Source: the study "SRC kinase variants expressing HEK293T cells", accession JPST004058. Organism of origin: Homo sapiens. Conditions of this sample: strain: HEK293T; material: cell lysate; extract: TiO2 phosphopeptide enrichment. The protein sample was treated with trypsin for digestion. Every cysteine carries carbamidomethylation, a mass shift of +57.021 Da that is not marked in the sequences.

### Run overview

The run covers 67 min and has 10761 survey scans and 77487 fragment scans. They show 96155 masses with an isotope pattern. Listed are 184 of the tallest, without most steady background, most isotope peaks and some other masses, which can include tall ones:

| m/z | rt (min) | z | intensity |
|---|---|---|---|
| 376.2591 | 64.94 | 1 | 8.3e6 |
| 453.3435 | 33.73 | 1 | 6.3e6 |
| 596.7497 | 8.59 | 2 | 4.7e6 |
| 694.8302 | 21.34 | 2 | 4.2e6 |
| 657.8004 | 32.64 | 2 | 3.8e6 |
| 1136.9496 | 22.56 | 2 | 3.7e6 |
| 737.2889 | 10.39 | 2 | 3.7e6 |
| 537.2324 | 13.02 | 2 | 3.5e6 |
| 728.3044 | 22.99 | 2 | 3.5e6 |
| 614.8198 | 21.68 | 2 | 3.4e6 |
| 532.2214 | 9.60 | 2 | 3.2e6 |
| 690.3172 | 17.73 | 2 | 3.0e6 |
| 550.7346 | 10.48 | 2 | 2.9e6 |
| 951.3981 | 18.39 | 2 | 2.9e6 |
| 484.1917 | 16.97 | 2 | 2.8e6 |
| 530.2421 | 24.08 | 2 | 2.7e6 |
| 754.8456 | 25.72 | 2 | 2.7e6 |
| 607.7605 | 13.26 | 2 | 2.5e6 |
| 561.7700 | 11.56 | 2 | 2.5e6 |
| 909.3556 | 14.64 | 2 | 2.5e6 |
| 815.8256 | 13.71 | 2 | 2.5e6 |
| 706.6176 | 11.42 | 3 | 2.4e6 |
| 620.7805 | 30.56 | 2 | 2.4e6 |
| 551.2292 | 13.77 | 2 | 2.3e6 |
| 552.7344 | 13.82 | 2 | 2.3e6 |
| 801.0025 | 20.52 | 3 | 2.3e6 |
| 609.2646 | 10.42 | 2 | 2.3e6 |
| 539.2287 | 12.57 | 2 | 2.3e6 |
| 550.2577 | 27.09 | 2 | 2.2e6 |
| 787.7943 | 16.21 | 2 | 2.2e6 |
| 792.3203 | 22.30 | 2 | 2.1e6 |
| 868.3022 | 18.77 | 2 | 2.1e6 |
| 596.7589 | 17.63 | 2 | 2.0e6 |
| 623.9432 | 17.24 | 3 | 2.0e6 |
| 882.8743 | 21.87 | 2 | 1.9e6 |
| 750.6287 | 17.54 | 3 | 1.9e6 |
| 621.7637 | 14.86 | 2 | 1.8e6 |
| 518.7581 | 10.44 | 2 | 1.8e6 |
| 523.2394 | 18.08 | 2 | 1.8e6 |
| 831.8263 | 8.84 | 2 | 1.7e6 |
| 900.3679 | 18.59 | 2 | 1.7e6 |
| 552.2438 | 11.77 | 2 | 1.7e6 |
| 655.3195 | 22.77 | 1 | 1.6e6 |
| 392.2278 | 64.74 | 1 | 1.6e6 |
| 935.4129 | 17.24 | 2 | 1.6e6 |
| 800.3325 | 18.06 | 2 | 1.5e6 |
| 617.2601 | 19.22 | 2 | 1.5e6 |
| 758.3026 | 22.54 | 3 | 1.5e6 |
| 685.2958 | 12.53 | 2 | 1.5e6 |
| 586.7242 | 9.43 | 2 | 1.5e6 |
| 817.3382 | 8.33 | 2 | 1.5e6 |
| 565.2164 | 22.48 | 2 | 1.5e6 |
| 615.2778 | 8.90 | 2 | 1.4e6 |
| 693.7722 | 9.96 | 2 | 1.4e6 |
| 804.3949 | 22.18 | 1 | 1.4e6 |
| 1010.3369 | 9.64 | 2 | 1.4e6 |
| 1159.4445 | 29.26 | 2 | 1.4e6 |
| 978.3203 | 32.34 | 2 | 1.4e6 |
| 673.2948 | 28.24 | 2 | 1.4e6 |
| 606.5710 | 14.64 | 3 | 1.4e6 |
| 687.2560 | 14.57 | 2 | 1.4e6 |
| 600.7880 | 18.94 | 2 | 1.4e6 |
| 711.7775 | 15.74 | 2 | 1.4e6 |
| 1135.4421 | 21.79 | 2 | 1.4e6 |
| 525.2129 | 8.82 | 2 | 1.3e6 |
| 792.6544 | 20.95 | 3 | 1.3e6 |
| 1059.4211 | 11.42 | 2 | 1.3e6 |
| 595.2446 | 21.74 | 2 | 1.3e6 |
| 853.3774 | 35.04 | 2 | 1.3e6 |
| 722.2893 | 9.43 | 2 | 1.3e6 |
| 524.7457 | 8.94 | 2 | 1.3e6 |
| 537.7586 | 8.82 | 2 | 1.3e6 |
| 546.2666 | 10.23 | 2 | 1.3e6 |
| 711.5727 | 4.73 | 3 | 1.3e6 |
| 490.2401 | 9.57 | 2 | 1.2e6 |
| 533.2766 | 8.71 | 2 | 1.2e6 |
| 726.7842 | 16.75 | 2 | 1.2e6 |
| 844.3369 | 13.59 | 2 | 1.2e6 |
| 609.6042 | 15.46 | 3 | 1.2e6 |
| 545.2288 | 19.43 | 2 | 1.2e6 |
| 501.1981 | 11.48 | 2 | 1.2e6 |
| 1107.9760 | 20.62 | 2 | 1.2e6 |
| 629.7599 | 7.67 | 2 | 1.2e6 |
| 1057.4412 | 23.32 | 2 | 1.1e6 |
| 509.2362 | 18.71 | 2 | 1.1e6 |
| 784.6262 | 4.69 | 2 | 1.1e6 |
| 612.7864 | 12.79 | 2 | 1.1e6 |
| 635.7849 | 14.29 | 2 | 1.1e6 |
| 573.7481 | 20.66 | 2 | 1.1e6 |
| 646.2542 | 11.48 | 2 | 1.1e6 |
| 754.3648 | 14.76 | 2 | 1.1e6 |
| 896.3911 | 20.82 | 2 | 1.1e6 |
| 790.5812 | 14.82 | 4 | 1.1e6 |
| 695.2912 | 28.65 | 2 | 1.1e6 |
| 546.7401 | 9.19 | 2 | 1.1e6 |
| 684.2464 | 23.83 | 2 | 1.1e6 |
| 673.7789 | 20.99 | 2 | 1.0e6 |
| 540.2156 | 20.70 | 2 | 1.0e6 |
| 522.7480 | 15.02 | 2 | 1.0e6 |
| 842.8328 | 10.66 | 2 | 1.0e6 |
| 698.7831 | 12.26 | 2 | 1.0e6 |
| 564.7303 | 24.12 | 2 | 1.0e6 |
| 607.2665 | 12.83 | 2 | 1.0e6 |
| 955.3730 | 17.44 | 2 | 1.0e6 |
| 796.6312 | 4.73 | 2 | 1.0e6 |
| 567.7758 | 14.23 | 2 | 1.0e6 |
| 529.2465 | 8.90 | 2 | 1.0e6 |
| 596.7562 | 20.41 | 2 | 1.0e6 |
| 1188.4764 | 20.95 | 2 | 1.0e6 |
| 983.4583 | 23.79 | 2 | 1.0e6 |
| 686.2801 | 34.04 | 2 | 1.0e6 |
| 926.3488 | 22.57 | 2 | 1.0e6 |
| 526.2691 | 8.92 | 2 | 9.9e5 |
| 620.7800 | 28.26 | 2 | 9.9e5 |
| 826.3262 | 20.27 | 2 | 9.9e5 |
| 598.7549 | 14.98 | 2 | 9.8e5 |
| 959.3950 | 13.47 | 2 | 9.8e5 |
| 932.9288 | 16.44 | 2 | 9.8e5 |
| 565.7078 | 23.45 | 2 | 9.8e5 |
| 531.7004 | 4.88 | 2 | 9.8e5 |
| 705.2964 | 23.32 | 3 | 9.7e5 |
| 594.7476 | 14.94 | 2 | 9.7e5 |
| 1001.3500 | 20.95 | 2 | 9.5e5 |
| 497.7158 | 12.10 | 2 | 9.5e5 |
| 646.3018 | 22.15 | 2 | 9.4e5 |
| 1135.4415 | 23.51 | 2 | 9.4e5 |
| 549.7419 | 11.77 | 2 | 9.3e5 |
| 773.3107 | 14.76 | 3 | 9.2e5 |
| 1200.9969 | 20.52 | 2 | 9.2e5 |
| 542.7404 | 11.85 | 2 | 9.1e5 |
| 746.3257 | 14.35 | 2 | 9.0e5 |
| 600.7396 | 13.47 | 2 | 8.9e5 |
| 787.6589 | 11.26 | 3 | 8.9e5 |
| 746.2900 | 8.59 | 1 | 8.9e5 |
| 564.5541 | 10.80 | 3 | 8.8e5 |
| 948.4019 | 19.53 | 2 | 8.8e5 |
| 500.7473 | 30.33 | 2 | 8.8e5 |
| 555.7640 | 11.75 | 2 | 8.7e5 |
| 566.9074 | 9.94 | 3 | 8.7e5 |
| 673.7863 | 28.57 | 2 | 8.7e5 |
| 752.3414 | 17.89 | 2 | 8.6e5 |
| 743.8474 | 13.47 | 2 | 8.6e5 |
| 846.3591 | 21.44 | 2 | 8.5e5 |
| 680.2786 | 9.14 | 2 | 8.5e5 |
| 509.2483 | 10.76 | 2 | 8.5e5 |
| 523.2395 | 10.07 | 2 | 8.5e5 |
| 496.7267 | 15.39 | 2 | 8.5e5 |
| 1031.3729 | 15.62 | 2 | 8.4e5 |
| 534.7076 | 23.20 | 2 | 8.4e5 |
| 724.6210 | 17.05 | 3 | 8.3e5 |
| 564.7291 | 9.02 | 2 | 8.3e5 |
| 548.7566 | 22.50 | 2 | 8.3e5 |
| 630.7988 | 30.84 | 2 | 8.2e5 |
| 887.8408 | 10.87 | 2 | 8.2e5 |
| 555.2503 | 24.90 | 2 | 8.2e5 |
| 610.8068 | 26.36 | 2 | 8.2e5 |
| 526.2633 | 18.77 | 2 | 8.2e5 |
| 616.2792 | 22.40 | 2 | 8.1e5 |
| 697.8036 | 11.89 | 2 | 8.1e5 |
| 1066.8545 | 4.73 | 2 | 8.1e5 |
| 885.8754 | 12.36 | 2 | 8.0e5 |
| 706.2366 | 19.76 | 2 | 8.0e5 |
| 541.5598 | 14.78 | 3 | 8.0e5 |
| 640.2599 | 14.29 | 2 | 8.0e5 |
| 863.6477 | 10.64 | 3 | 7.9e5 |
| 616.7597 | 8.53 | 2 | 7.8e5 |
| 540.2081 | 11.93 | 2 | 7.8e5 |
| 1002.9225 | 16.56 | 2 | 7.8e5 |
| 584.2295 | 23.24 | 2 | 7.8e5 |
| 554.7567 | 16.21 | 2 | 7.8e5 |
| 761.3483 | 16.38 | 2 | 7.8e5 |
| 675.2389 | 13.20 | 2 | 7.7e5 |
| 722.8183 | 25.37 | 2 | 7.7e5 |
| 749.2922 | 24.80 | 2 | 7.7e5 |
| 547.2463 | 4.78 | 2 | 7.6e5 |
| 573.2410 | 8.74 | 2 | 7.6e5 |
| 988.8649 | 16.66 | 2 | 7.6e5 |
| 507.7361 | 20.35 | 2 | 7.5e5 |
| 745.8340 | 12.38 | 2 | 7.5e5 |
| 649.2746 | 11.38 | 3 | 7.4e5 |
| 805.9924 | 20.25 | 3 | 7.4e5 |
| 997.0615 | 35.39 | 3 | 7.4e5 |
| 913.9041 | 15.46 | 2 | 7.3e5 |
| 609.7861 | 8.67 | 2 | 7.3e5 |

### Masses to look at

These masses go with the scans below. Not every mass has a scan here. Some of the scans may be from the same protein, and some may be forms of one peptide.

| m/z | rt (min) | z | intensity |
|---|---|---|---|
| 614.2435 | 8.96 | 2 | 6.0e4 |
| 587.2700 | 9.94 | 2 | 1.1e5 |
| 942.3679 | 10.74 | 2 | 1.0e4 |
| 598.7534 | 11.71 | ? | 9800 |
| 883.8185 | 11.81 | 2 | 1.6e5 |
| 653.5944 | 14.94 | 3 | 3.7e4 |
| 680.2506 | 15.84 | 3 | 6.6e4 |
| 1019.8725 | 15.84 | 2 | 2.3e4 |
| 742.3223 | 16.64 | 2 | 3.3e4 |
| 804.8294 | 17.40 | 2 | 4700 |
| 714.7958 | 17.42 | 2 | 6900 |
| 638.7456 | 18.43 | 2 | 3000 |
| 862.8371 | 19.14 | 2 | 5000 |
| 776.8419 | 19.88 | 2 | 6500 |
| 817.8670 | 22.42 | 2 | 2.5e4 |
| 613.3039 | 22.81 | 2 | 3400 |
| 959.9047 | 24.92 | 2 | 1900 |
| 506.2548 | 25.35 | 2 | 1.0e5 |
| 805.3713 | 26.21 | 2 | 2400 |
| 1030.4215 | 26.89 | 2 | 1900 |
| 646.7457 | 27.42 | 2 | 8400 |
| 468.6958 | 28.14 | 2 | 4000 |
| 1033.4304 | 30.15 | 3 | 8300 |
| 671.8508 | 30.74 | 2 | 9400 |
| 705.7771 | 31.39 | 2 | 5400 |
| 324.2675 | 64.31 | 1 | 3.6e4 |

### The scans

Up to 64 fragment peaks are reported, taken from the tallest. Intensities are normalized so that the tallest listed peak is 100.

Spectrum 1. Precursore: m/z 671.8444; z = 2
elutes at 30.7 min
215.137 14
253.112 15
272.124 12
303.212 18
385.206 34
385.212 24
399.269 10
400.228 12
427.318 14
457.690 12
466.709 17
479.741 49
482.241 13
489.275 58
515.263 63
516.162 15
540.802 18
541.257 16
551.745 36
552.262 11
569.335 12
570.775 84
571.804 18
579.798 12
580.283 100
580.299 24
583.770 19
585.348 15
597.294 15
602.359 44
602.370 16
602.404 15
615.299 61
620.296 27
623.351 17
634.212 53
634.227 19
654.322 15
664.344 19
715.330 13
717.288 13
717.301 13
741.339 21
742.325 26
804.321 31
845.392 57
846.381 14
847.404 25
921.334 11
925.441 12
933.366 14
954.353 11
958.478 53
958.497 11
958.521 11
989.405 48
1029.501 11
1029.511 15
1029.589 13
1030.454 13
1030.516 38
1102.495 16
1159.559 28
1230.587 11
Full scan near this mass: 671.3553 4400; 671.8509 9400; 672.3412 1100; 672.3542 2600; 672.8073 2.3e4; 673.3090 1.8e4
Candidates:
1) LAEALY[Phospho]IADRK	secure
Ion assignments:
ion	m/z
int(AEA)	272.124
y2+	303.212
b4+	385.206
y3-H2O+	400.228
y7++	479.741
y4+	489.275
y8++	515.263
y9-H2O++	570.775
y5+	602.359
y10++	615.299
y6+	845.392
b8+	925.441
y7+	958.478
y8+	1029.511

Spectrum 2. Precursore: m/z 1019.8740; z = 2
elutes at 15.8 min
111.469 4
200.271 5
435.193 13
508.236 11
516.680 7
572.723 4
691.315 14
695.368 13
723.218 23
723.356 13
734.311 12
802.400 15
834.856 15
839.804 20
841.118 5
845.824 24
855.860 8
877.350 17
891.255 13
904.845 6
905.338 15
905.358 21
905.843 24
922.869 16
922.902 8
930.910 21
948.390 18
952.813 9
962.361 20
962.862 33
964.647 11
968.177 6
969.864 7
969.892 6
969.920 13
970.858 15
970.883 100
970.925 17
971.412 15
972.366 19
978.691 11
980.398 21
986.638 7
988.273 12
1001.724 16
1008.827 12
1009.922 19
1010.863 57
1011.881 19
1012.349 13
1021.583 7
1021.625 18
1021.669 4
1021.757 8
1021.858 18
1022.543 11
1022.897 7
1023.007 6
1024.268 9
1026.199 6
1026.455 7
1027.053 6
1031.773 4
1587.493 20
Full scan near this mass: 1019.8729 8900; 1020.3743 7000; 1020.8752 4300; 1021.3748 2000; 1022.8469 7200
Candidates:
1) DDYPSRGY[Phospho]S[Phospho]DRDGYGR	uncertain
2) DDY[Phospho]PSRGYS[Phospho]DRDGYGR	outside chance
Positional isomers that this scan does not fully resolve.
Ion assignments (first sequence):
ion	m/z
y4-NH3+	435.193
y6+	723.356
b6+	734.311
y14-H3PO4++	855.860
y14++	904.845
y15++	962.361
y15++ isotope	962.862
p-H3PO4++	970.883
p-H2O++	1010.863
b12+	1587.493

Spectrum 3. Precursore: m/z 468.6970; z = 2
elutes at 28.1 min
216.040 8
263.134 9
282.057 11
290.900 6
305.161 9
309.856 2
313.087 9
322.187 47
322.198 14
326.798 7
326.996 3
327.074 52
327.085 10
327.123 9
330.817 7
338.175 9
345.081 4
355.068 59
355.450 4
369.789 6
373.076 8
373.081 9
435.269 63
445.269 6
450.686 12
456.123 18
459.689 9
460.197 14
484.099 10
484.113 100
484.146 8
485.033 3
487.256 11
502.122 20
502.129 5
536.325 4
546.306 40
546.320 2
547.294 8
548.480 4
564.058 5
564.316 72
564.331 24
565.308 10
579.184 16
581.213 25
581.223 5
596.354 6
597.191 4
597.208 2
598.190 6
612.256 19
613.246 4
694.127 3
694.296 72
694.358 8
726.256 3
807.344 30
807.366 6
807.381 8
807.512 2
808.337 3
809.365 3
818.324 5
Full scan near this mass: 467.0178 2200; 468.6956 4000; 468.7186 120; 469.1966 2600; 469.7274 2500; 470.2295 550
Candidates:
1) EY[Phospho]SSSKR	favoured
Ion assignments:
ion	m/z
a2+	345.081
b2-H2O+	355.068
b2+	373.081
p-H2O++	459.689
y5-H2O+	546.306
y5-NH3+	547.294
y5+	564.316
y6+	807.344

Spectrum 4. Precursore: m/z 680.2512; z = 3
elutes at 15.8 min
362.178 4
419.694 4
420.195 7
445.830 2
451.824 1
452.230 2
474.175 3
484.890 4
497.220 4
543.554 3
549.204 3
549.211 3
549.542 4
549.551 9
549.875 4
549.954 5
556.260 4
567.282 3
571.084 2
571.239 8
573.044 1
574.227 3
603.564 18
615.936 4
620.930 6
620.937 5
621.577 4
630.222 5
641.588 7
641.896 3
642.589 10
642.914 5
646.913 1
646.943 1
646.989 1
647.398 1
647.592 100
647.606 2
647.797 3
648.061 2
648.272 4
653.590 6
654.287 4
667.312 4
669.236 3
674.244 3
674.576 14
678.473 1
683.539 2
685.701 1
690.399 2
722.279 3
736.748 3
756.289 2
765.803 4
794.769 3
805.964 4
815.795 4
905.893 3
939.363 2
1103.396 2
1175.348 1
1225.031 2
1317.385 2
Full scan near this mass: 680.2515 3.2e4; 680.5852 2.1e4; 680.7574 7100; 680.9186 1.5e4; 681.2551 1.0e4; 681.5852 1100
Candidates:
1) DDY[Phospho]PSRGY[Phospho]SDRDGYGR	outside chance
2) DDY[Phospho]PSRGYS[Phospho]DRDGYGR	outside chance
3) DDY[Phospho]PS[Phospho]RGYSDRDGYGR	outside chance
4) DDYPS[Phospho]RGY[Phospho]SDRDGYGR	outside chance
Positional isomers that this scan does not fully resolve.
Ion assignments (first sequence):
ion	m/z
y6++	362.178
y7++	419.694
y4+	452.230
y14+++	603.564
p-H3PO4+++	647.592
p-H2O+++	674.244
p-NH3+++	674.576
b11++	736.748

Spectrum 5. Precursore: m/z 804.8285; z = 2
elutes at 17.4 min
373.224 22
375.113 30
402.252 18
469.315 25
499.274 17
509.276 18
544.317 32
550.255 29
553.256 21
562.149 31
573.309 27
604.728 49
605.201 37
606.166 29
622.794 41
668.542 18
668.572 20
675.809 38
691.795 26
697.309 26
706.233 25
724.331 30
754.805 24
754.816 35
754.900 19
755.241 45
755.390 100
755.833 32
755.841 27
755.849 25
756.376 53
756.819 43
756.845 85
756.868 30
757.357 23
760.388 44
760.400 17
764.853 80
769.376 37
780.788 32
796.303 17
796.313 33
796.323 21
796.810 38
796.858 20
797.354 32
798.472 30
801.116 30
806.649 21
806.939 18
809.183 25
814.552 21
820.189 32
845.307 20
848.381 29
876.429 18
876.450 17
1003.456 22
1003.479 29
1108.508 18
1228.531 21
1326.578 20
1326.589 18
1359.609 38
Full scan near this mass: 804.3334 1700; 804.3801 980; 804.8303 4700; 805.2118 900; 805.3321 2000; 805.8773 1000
Candidates:
1) [Gln->pyro-Glu]-QNY[Phospho]HQDSEAAINR	probable
Ion assignments:
ion	m/z
y3+	402.252
y5+	544.317
b4+	606.166
p-H3PO4++	755.833
y7+	760.400
p-NH3++	796.313
p-NH3++ isotope	796.810
y9+	1003.479

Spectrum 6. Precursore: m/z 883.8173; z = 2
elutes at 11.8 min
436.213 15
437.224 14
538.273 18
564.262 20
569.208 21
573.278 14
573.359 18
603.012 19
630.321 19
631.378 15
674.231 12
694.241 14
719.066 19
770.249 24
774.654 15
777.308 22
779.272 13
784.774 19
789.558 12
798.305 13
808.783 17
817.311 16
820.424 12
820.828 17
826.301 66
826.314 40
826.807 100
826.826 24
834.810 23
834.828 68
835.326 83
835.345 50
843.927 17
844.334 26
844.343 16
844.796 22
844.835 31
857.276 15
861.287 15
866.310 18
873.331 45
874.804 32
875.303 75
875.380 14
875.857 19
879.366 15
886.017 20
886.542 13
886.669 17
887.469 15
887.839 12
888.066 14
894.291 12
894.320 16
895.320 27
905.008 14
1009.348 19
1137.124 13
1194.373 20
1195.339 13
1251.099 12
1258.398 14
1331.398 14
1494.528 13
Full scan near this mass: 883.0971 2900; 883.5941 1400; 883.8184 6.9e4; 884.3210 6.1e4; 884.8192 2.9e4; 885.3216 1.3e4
Candidates:
1) DYTY[Phospho]RDY[Phospho]GHSSSR	favoured
2) DYT[Phospho]YRDY[Phospho]GHSSSR	outside chance
3) DY[Phospho]TYRDY[Phospho]GHSSSR	outside chance
Positional isomers that this scan does not fully resolve.
Ion assignments (first sequence):
ion	m/z
y4+	436.213
y5+	573.278
y10++	694.241
b5+	779.272
y12-H2O++	817.311
y12++	826.301
y12++ isotope	826.807
p-H3PO4++	834.828
p-H3PO4++ isotope	835.326
a6+	866.310
y7+	873.331
p-H2O++	874.804
p-NH3++	875.303
b6+	894.291
b8+	1194.373
b9+	1331.398

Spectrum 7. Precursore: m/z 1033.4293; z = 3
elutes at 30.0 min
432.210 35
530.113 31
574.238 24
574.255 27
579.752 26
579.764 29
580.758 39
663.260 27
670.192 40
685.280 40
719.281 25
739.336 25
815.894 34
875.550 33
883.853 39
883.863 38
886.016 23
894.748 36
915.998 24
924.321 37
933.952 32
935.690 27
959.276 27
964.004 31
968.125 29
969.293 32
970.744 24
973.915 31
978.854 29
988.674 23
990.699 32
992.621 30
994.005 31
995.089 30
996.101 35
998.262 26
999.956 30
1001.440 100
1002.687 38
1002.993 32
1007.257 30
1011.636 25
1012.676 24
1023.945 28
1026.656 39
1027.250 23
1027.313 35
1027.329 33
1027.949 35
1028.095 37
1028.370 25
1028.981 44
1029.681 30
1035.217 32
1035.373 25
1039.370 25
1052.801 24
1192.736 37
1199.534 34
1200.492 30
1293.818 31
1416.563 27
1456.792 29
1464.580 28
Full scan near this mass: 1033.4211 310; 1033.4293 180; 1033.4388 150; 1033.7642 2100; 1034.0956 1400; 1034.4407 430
Candidates:
1) TSADAQEPASPVVS[Phospho]PQQS[Phospho]PPTS[Phospho]PHTWR	outside chance
2) TSADAQEPAS[Phospho]PVVSPQQS[Phospho]PPTS[Phospho]PHTWR	outside chance
Positional isomers that this scan does not fully resolve.
Ion assignments (first sequence):
ion	m/z
b6+	574.255
y9++	579.752
y10++	663.260
b7-H2O+	685.280

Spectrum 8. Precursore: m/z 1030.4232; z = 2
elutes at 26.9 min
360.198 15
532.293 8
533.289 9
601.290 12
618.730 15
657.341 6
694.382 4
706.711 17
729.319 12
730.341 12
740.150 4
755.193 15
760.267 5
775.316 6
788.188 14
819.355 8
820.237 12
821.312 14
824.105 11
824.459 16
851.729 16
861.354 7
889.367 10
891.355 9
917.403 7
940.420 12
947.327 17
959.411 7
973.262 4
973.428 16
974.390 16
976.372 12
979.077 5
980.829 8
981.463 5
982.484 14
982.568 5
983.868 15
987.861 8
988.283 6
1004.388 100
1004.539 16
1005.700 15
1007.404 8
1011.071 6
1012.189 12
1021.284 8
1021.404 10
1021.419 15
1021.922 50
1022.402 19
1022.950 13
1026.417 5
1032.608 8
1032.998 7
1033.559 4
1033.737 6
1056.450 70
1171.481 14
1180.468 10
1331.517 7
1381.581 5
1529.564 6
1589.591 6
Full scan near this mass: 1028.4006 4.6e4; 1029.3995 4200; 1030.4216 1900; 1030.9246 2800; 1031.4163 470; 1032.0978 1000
Candidates:
1) IDLEEECDPPSY[Phospho]TAGQR	secure
Ion assignments:
ion	m/z
y3+	360.198
y5+	532.293
b6+	729.319
y6+	775.316
b7+	889.367
y8+	959.411
b8+	1004.388
p-H2O++	1021.419
p-NH3++	1021.922
y9+	1056.450
y10+	1171.481
b10-H2O+	1180.468
y11+	1331.517
y13+	1589.591

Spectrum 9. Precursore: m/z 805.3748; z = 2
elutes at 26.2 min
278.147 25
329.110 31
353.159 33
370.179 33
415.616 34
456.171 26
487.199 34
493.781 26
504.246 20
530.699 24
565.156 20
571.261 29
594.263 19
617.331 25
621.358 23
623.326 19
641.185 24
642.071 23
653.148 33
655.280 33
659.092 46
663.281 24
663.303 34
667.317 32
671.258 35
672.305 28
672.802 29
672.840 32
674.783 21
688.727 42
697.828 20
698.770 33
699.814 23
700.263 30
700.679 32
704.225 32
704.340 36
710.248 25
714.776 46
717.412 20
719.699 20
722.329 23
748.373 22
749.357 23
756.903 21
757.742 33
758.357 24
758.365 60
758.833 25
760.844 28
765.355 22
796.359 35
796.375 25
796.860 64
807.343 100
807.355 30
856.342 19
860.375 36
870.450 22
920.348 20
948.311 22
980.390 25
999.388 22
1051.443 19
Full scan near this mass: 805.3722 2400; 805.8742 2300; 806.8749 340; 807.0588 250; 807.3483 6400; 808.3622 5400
Candidates:
1) TNHQGIY[Phospho]VLQDNK	favoured
2) T[Phospho]NHQGIYVLQDNK	outside chance
Positional isomers that this scan does not fully resolve.
Ion assignments (first sequence):
ion	m/z
b3+	353.159
y4+	504.246
y5+	617.331
y11++	697.828
p-H2O++	796.359
p-NH3++	796.860

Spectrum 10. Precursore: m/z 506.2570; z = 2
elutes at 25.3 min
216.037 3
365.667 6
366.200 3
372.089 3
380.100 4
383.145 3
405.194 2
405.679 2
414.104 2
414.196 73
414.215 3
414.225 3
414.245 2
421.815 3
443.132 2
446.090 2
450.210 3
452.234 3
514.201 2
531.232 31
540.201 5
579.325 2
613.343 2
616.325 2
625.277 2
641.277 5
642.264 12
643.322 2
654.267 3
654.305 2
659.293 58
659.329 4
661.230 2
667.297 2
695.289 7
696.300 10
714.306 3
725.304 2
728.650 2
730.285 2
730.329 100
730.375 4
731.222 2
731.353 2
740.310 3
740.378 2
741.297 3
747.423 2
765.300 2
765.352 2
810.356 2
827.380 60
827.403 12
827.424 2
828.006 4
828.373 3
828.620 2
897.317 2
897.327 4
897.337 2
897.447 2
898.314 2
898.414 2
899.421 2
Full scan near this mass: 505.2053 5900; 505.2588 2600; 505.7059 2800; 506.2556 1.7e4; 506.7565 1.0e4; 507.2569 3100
Candidates:
1) LAPAQY[Phospho]IR	secure
Ion assignments:
ion	m/z
y5++	365.667
y6-NH3++	405.679
y6++	414.196
int(AQY[Phospho])	443.132
y3-NH3+	514.201
y3+	531.232
y4-H2O+	641.277
y4-NH3+	642.264
y4+	659.293
y5+	730.329
y6-NH3+	810.356
y6+	827.380
y7+	898.414

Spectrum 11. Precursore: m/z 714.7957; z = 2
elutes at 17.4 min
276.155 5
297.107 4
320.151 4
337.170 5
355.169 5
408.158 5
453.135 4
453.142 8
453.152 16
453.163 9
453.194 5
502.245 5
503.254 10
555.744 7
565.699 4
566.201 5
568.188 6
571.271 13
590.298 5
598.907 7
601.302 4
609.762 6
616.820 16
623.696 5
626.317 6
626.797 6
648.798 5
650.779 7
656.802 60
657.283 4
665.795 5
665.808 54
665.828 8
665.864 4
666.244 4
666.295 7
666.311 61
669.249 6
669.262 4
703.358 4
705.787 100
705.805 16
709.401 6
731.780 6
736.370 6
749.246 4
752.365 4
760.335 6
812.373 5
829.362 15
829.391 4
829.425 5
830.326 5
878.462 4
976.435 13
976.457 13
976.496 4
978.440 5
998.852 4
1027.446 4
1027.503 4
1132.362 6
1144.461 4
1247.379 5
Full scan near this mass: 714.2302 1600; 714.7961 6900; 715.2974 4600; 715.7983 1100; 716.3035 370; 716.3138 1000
Candidates:
1) ERS[Phospho]PPLS[Phospho]PEEK	probable
Ion assignments:
ion	m/z
y2+	276.155
b3-H3PO4+	355.169
b3+	453.152
y4+	502.245
y5-H3PO4+	571.271
p-H3PO4++	665.808
y5+	669.249
p-H2O++	705.787
b6+	760.335
b7-H3PO4+	829.362
y8-H3PO4+	878.462
y8+	976.435

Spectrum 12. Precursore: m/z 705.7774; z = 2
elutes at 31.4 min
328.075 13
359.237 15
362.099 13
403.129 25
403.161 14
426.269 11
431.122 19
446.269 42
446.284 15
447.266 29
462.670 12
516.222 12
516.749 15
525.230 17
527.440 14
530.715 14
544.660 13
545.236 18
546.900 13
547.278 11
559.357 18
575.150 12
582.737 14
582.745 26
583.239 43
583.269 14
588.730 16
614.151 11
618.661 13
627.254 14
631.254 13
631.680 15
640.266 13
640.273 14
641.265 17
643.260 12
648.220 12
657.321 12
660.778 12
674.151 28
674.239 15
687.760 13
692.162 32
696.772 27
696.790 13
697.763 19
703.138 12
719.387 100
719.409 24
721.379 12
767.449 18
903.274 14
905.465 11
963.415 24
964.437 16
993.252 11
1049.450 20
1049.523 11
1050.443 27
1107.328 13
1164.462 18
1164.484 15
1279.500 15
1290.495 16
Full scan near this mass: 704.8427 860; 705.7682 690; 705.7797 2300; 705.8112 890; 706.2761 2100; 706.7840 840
Candidates:
1) MDDSY[Phospho]CLSALR	secure
Ion assignments:
ion	m/z
y3+	359.237
b3+	362.099
b4-H2O+	431.122
y4+	446.269
y8-H2O++	516.222
y8++	525.230
y5+	559.357
y9++	582.745
y10-H2O++	631.254
y10++	640.266
b5-H2O+	674.151
b5+	692.162
p-H2O++	696.772
y6+	719.387
y8+	1049.450
y9+	1164.484
y10+	1279.500

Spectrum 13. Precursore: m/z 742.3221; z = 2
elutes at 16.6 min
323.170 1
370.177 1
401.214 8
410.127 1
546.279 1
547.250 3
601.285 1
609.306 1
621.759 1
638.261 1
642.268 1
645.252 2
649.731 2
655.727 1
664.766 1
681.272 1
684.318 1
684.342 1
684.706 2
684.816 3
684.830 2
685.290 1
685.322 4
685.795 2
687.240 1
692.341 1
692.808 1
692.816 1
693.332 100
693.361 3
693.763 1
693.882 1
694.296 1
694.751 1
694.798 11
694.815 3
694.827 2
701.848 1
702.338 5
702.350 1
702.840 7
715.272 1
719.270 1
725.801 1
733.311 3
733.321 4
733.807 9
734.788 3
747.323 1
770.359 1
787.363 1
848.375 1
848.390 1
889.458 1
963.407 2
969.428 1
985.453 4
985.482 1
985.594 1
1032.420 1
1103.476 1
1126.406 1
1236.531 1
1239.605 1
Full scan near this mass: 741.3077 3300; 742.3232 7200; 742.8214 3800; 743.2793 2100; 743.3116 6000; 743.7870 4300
Candidates:
1) PSANRENFS[Phospho]PER	outside chance
Ion assignments:
ion	m/z
b4+	370.177
y3+	401.214
y10-H3PO4++	601.285
y11-NH3++	685.290
p-H3PO4++	693.332
y5+	715.272
p-H2O++	733.311
p-NH3++	733.807
b9-H3PO4+	985.453

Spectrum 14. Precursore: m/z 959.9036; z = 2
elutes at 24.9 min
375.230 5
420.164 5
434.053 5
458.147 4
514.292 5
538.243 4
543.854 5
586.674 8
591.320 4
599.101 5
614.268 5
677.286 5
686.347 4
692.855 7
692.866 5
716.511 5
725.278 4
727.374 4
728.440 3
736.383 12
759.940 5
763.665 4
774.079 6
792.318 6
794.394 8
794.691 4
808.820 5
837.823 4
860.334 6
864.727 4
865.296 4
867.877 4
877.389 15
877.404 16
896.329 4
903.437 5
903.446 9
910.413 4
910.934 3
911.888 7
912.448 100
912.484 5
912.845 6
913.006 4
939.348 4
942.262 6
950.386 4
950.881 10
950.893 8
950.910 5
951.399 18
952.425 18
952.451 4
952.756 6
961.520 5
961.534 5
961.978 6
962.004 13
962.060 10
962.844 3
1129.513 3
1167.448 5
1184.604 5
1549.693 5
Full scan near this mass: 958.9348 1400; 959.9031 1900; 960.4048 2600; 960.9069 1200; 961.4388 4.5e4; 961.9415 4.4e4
Candidates:
1) ERDFEDPY[Phospho]NGPGSSLR	uncertain
2) ERDFEDPYNGPGS[Phospho]SLR	outside chance
Positional isomers that this scan does not fully resolve.
Ion assignments (first sequence):
ion	m/z
y3+	375.230
b5+	677.286
b6+	792.318
y14-NH3++	808.820
p-H2O++	950.893
p-NH3++	951.399

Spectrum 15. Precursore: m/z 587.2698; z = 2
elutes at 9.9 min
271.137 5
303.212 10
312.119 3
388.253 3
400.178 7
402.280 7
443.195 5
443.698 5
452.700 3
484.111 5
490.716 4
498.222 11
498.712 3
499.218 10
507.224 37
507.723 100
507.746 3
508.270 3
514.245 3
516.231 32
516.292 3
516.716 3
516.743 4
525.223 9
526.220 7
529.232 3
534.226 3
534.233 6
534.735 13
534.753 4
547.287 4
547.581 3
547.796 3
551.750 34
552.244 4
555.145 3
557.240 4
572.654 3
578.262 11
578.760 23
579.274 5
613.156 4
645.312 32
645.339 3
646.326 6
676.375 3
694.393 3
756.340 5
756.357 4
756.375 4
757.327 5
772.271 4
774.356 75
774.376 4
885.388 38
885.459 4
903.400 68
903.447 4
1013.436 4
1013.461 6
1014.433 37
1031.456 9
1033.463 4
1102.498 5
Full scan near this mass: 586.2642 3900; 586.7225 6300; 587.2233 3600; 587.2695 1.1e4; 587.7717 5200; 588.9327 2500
Candidates:
1) AAQEEY[Phospho]VKR	secure
Ion assignments:
ion	m/z
b3+	271.137
y2+	303.212
b4+	400.178
y3+	402.280
y6-H2O++	443.195
y6-NH3++	443.698
y7-H2O++	507.224
y7-NH3++	507.723
y7++	516.231
b5+	529.232
y8++	551.750
p-H2O++	578.262
p-NH3++	578.760
y4+	645.312
y5-H2O+	756.340
y5-NH3+	757.327
y5+	774.356
y6-H2O+	885.388
y6+	903.400
y7-H2O+	1013.436
y7-NH3+	1014.433
y7+	1031.456
y8+	1102.498

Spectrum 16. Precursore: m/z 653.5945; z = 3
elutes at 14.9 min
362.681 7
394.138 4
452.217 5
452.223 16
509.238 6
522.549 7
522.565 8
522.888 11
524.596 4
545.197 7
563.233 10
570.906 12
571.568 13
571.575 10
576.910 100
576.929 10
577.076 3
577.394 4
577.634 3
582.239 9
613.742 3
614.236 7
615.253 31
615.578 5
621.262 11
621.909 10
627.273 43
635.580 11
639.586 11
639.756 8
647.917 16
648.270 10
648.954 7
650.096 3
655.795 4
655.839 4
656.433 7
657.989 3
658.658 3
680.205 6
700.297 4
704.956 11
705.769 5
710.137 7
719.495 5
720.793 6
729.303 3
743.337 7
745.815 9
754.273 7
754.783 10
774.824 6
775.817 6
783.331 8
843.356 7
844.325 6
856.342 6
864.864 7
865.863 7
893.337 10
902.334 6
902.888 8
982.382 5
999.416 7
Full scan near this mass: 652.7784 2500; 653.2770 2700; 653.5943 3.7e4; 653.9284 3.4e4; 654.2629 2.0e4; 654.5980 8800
Candidates:
1) DDYPSRGY[Phospho]SDRDGYGR	uncertain
2) DDY[Phospho]PSRGYSDRDGYGR	outside chance
3) DDYPSRGYS[Phospho]DRDGYGR	outside chance
Positional isomers that this scan does not fully resolve.
Ion assignments (first sequence):
ion	m/z
y4+	452.223
y14+++	576.910
y15+++	615.253
p-NH3+++	647.917
b12++	754.273
y13-NH3++	774.824
y13++	783.331
y14-NH3++	856.342
y14++	864.864

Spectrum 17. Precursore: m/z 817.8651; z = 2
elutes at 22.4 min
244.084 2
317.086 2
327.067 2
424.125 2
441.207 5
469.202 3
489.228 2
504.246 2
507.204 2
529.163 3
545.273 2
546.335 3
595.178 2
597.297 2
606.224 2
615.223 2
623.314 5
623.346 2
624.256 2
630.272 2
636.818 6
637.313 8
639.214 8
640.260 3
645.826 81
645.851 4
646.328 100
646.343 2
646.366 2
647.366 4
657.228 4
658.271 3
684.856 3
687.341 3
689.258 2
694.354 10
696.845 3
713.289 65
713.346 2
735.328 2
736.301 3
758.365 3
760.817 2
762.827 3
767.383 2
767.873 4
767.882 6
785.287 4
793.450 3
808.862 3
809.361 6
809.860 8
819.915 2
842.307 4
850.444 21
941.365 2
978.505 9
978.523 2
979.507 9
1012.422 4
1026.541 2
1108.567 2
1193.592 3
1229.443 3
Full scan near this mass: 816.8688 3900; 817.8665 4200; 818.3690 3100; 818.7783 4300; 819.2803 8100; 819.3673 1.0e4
Candidates:
1) Y[Phospho]TPSQQGVAFNSGAK	probable
2) YT[Phospho]PSQQGVAFNSGAK	outside chance
Positional isomers that this scan does not fully resolve.
Ion assignments (first sequence):
ion	m/z
a2+	317.086
b3-H2O+	424.125
int(PSQQ)	441.207
b4+	529.163
y11-NH3++	545.273
y12++	597.297
y6+	623.314
y13-H2O++	636.818
y13-NH3++	637.313
b5-H2O+	639.214
y13++	645.826
y13++ isotope	646.328
b5+	657.228
y14-H2O++	687.341
y7+	694.354
b6+	785.287
p-H2O++	808.862
p-NH3++	809.361
p-NH3++ isotope	809.860
b7+	842.307
y9+	850.444
b8+	941.365
y10+	978.505
y10+ isotope	979.507
b9+	1012.422
y12+	1193.592

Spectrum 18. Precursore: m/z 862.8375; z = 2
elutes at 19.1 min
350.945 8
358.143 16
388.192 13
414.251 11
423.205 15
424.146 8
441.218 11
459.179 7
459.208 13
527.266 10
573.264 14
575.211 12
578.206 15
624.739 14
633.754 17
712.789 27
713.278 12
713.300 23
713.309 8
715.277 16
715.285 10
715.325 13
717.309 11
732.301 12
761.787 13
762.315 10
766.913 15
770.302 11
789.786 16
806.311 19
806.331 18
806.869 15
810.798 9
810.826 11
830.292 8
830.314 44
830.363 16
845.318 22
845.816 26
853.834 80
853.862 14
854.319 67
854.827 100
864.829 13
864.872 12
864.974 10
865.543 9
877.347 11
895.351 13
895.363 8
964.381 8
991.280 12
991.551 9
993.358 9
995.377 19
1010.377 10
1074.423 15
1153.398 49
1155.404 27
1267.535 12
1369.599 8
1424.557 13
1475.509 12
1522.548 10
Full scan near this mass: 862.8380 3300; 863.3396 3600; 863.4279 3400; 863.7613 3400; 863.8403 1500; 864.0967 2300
Candidates:
1) NADGTICYDSTHY[Phospho]K	secure
Ion assignments:
ion	m/z
b5+	459.179
y9-H2O++	624.739
y9++	633.754
y11++	712.789
y5+	715.277
b7+	732.301
y12-NH3++	761.787
y12++	770.302
b13++	789.786
y6+	830.314
p-H2O++	853.834
p-NH3++	854.319
p-NH3++ isotope	854.827
b8-H2O+	877.347
b8+	895.363
y7+	993.358
b9+	1010.377
y8+	1153.398
y11+	1424.557
y12-NH3+	1522.548

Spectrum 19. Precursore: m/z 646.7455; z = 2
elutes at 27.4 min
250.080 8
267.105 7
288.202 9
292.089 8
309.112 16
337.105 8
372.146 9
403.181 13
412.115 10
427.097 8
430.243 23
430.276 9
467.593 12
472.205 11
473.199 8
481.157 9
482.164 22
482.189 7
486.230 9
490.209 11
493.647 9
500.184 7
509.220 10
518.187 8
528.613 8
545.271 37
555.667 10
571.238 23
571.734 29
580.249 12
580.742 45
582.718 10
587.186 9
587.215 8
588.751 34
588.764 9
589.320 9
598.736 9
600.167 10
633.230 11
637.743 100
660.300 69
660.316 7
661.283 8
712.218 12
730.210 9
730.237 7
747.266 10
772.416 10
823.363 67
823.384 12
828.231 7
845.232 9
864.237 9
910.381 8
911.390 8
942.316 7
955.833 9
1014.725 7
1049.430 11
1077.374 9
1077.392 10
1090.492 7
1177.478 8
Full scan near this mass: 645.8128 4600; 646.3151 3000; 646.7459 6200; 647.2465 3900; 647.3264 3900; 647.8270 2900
Candidates:
1) QSS[Phospho]SYDDPWK	favoured
2) QSSS[Phospho]YDDPWK	outside chance
Positional isomers that this scan does not fully resolve.
Ion assignments (first sequence):
ion	m/z
b4-H3PO4+	372.146
y6-H2O++	403.181
y3+	430.243
int(SYDD)	481.157
y8-H3PO4++	490.209
y4+	545.271
y9++	582.718
p-H2O++	637.743
y5+	660.300
b6-H2O+	730.210
y6+	823.363
b7-H2O+	845.232
y8+	1077.392

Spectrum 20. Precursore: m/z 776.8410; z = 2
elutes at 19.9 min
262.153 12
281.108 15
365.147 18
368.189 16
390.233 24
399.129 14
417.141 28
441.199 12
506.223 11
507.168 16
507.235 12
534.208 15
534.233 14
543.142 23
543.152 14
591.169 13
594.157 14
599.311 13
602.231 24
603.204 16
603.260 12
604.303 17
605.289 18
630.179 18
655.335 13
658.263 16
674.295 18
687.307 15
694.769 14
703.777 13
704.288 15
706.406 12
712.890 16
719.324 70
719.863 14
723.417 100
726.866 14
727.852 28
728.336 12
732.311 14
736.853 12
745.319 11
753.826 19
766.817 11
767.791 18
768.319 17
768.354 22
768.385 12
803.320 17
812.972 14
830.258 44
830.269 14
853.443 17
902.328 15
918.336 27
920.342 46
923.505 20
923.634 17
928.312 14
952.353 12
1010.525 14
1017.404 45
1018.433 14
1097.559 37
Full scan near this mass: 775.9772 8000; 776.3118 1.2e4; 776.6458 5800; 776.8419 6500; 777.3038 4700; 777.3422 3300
Candidates:
1) DPY[Phospho]SSAEPHVSGVK	secure
Ion assignments:
ion	m/z
y4+	390.233
b4+	543.152
b5+	630.179
b13-H2O++	694.769
b13++	703.777
y13++	719.324
y7+	723.417
p-H3PO4++	727.852
p-NH3++	768.319
b7+	830.258
y9+	923.505
y10+	1010.525
y11+	1097.559

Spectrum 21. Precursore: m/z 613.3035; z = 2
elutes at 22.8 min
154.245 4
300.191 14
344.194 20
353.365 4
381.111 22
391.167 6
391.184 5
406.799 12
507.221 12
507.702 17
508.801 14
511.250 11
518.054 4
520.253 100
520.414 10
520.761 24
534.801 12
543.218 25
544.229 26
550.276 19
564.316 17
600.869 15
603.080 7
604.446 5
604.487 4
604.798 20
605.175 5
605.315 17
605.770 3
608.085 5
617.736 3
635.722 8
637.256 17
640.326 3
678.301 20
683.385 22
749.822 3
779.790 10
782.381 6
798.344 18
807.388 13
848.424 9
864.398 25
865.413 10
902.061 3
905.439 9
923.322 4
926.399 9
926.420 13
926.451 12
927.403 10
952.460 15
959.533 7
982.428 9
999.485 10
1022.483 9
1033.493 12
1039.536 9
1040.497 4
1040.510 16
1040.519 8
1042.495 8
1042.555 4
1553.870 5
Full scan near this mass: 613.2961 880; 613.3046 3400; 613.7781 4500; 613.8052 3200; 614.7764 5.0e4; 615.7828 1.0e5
Candidates:
1) SVIY[Phospho]HALSQK	probable
Ion assignments:
ion	m/z
b3+	300.191
y3-H2O+	344.194
y8-H2O++	511.250
y8++	520.253
b4+	543.218
p-H3PO4++	564.316
p-NH3++	604.798
y6+	683.385
b7+	864.398
y7+	926.420
y8-NH3+	1022.483

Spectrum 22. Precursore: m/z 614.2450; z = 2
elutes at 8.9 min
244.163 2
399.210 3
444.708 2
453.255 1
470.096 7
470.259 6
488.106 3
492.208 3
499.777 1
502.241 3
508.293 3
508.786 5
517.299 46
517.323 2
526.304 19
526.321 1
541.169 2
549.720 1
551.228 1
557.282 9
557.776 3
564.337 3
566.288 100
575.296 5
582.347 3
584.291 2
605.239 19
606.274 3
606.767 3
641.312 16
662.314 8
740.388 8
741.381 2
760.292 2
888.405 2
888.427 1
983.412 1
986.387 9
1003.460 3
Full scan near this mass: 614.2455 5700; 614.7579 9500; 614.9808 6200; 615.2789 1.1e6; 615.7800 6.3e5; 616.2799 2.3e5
Candidates:
1) EDY[Phospho]VGGQSHR	secure
Ion assignments:
ion	m/z
y3+	399.210
b3-H2O+	470.096
b3+	488.106
y8++	492.208
y9++	549.720
y5+	584.291
p-H2O++	605.239
y6+	641.312
y8+	983.412

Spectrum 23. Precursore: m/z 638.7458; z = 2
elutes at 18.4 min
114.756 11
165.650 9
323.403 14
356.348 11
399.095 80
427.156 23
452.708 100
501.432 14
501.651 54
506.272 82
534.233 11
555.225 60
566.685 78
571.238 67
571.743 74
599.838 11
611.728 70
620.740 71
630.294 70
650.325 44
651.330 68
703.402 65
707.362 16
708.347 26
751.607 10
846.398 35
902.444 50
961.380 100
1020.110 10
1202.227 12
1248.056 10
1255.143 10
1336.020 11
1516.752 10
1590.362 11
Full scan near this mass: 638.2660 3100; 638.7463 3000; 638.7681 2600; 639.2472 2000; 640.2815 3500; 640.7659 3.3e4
Candidates:
1) EEGS[Phospho]SGSGPSFR	uncertain
2) EEGSS[Phospho]GSGPSFR	outside chance
Positional isomers that this scan does not fully resolve.
Ion assignments (first sequence):
ion	m/z
y4+	506.272
y6+	650.325
y9+	961.380

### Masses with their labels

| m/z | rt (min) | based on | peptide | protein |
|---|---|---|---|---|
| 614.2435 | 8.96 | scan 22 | EDY[Phospho]VGGQSHR | RBBP6 |
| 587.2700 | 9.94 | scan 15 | AAQEEY[Phospho]VKR | ALDOA |
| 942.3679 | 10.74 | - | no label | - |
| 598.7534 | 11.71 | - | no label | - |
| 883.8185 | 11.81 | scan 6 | DYTY[Phospho]RDY[Phospho]GHSSSR (site uncertain) | RBMX (or a close relative) |
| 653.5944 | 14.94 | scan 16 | DDYPSRGY[Phospho]SDRDGYGR (only a guess) | RBMX, if the peptide is right |
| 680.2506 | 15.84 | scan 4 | DDY[Phospho]PSRGY[Phospho]SDRDGYGR (only a guess) | RBMX, if the peptide is right |
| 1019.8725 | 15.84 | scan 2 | DDYPSRGY[Phospho]S[Phospho]DRDGYGR (uncertain) | RBMX, if the peptide is right |
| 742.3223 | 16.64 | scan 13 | PSANRENFS[Phospho]PER (only a guess) | RBBP6, if the peptide is right |
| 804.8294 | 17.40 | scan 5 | [Gln->pyro-Glu]-QNY[Phospho]HQDSEAAINR | FTH1 |
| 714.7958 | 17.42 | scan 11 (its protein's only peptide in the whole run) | ERS[Phospho]PPLS[Phospho]PEEK | AHI1 (rests on one peptide) |
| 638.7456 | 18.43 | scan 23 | EEGS[Phospho]SGSGPSFR (site uncertain) | CDC25C |
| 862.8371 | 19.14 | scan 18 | NADGTICYDSTHY[Phospho]K | AKR1A1 |
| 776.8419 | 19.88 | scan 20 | DPY[Phospho]SSAEPHVSGVK | TRIM28 |
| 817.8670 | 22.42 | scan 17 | Y[Phospho]TPSQQGVAFNSGAK (site uncertain) | SNW1 |
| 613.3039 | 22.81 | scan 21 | SVIY[Phospho]HALSQK | POP4 |
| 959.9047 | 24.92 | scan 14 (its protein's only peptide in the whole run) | ERDFEDPY[Phospho]NGPGSSLR (only a guess) | SHB, if the peptide is right (rests on one peptide) |
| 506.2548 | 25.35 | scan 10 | LAPAQY[Phospho]IR | SNW1 |
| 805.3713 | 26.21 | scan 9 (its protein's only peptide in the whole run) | TNHQGIY[Phospho]VLQDNK (site uncertain) | TRAPPC6B (rests on one peptide) |
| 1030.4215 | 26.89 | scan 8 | IDLEEECDPPSY[Phospho]TAGQR | BRF1 |
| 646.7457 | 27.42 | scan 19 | QSS[Phospho]SYDDPWK (site uncertain) | REPS1 |
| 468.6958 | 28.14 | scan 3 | EY[Phospho]SSSKR (uncertain) | RBBP6, if the peptide is right |
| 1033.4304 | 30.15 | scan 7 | TSADAQEPASPVVS[Phospho]PQQS[Phospho]PPTS[Phospho]PHTWR (only a guess) | REPS1, if the peptide is right |
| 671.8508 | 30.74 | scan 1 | LAEALY[Phospho]IADRK | SNW1 |
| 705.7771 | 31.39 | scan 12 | MDDSY[Phospho]CLSALR | GSE1 |
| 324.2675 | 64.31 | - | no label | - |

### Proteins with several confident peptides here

- Scans 1, 10 and 17: 3 peptides of SNW domain-containing protein 1 (SNW1, Q13573). These scans cover residues 171-193 and 287-297 of its 536 residues.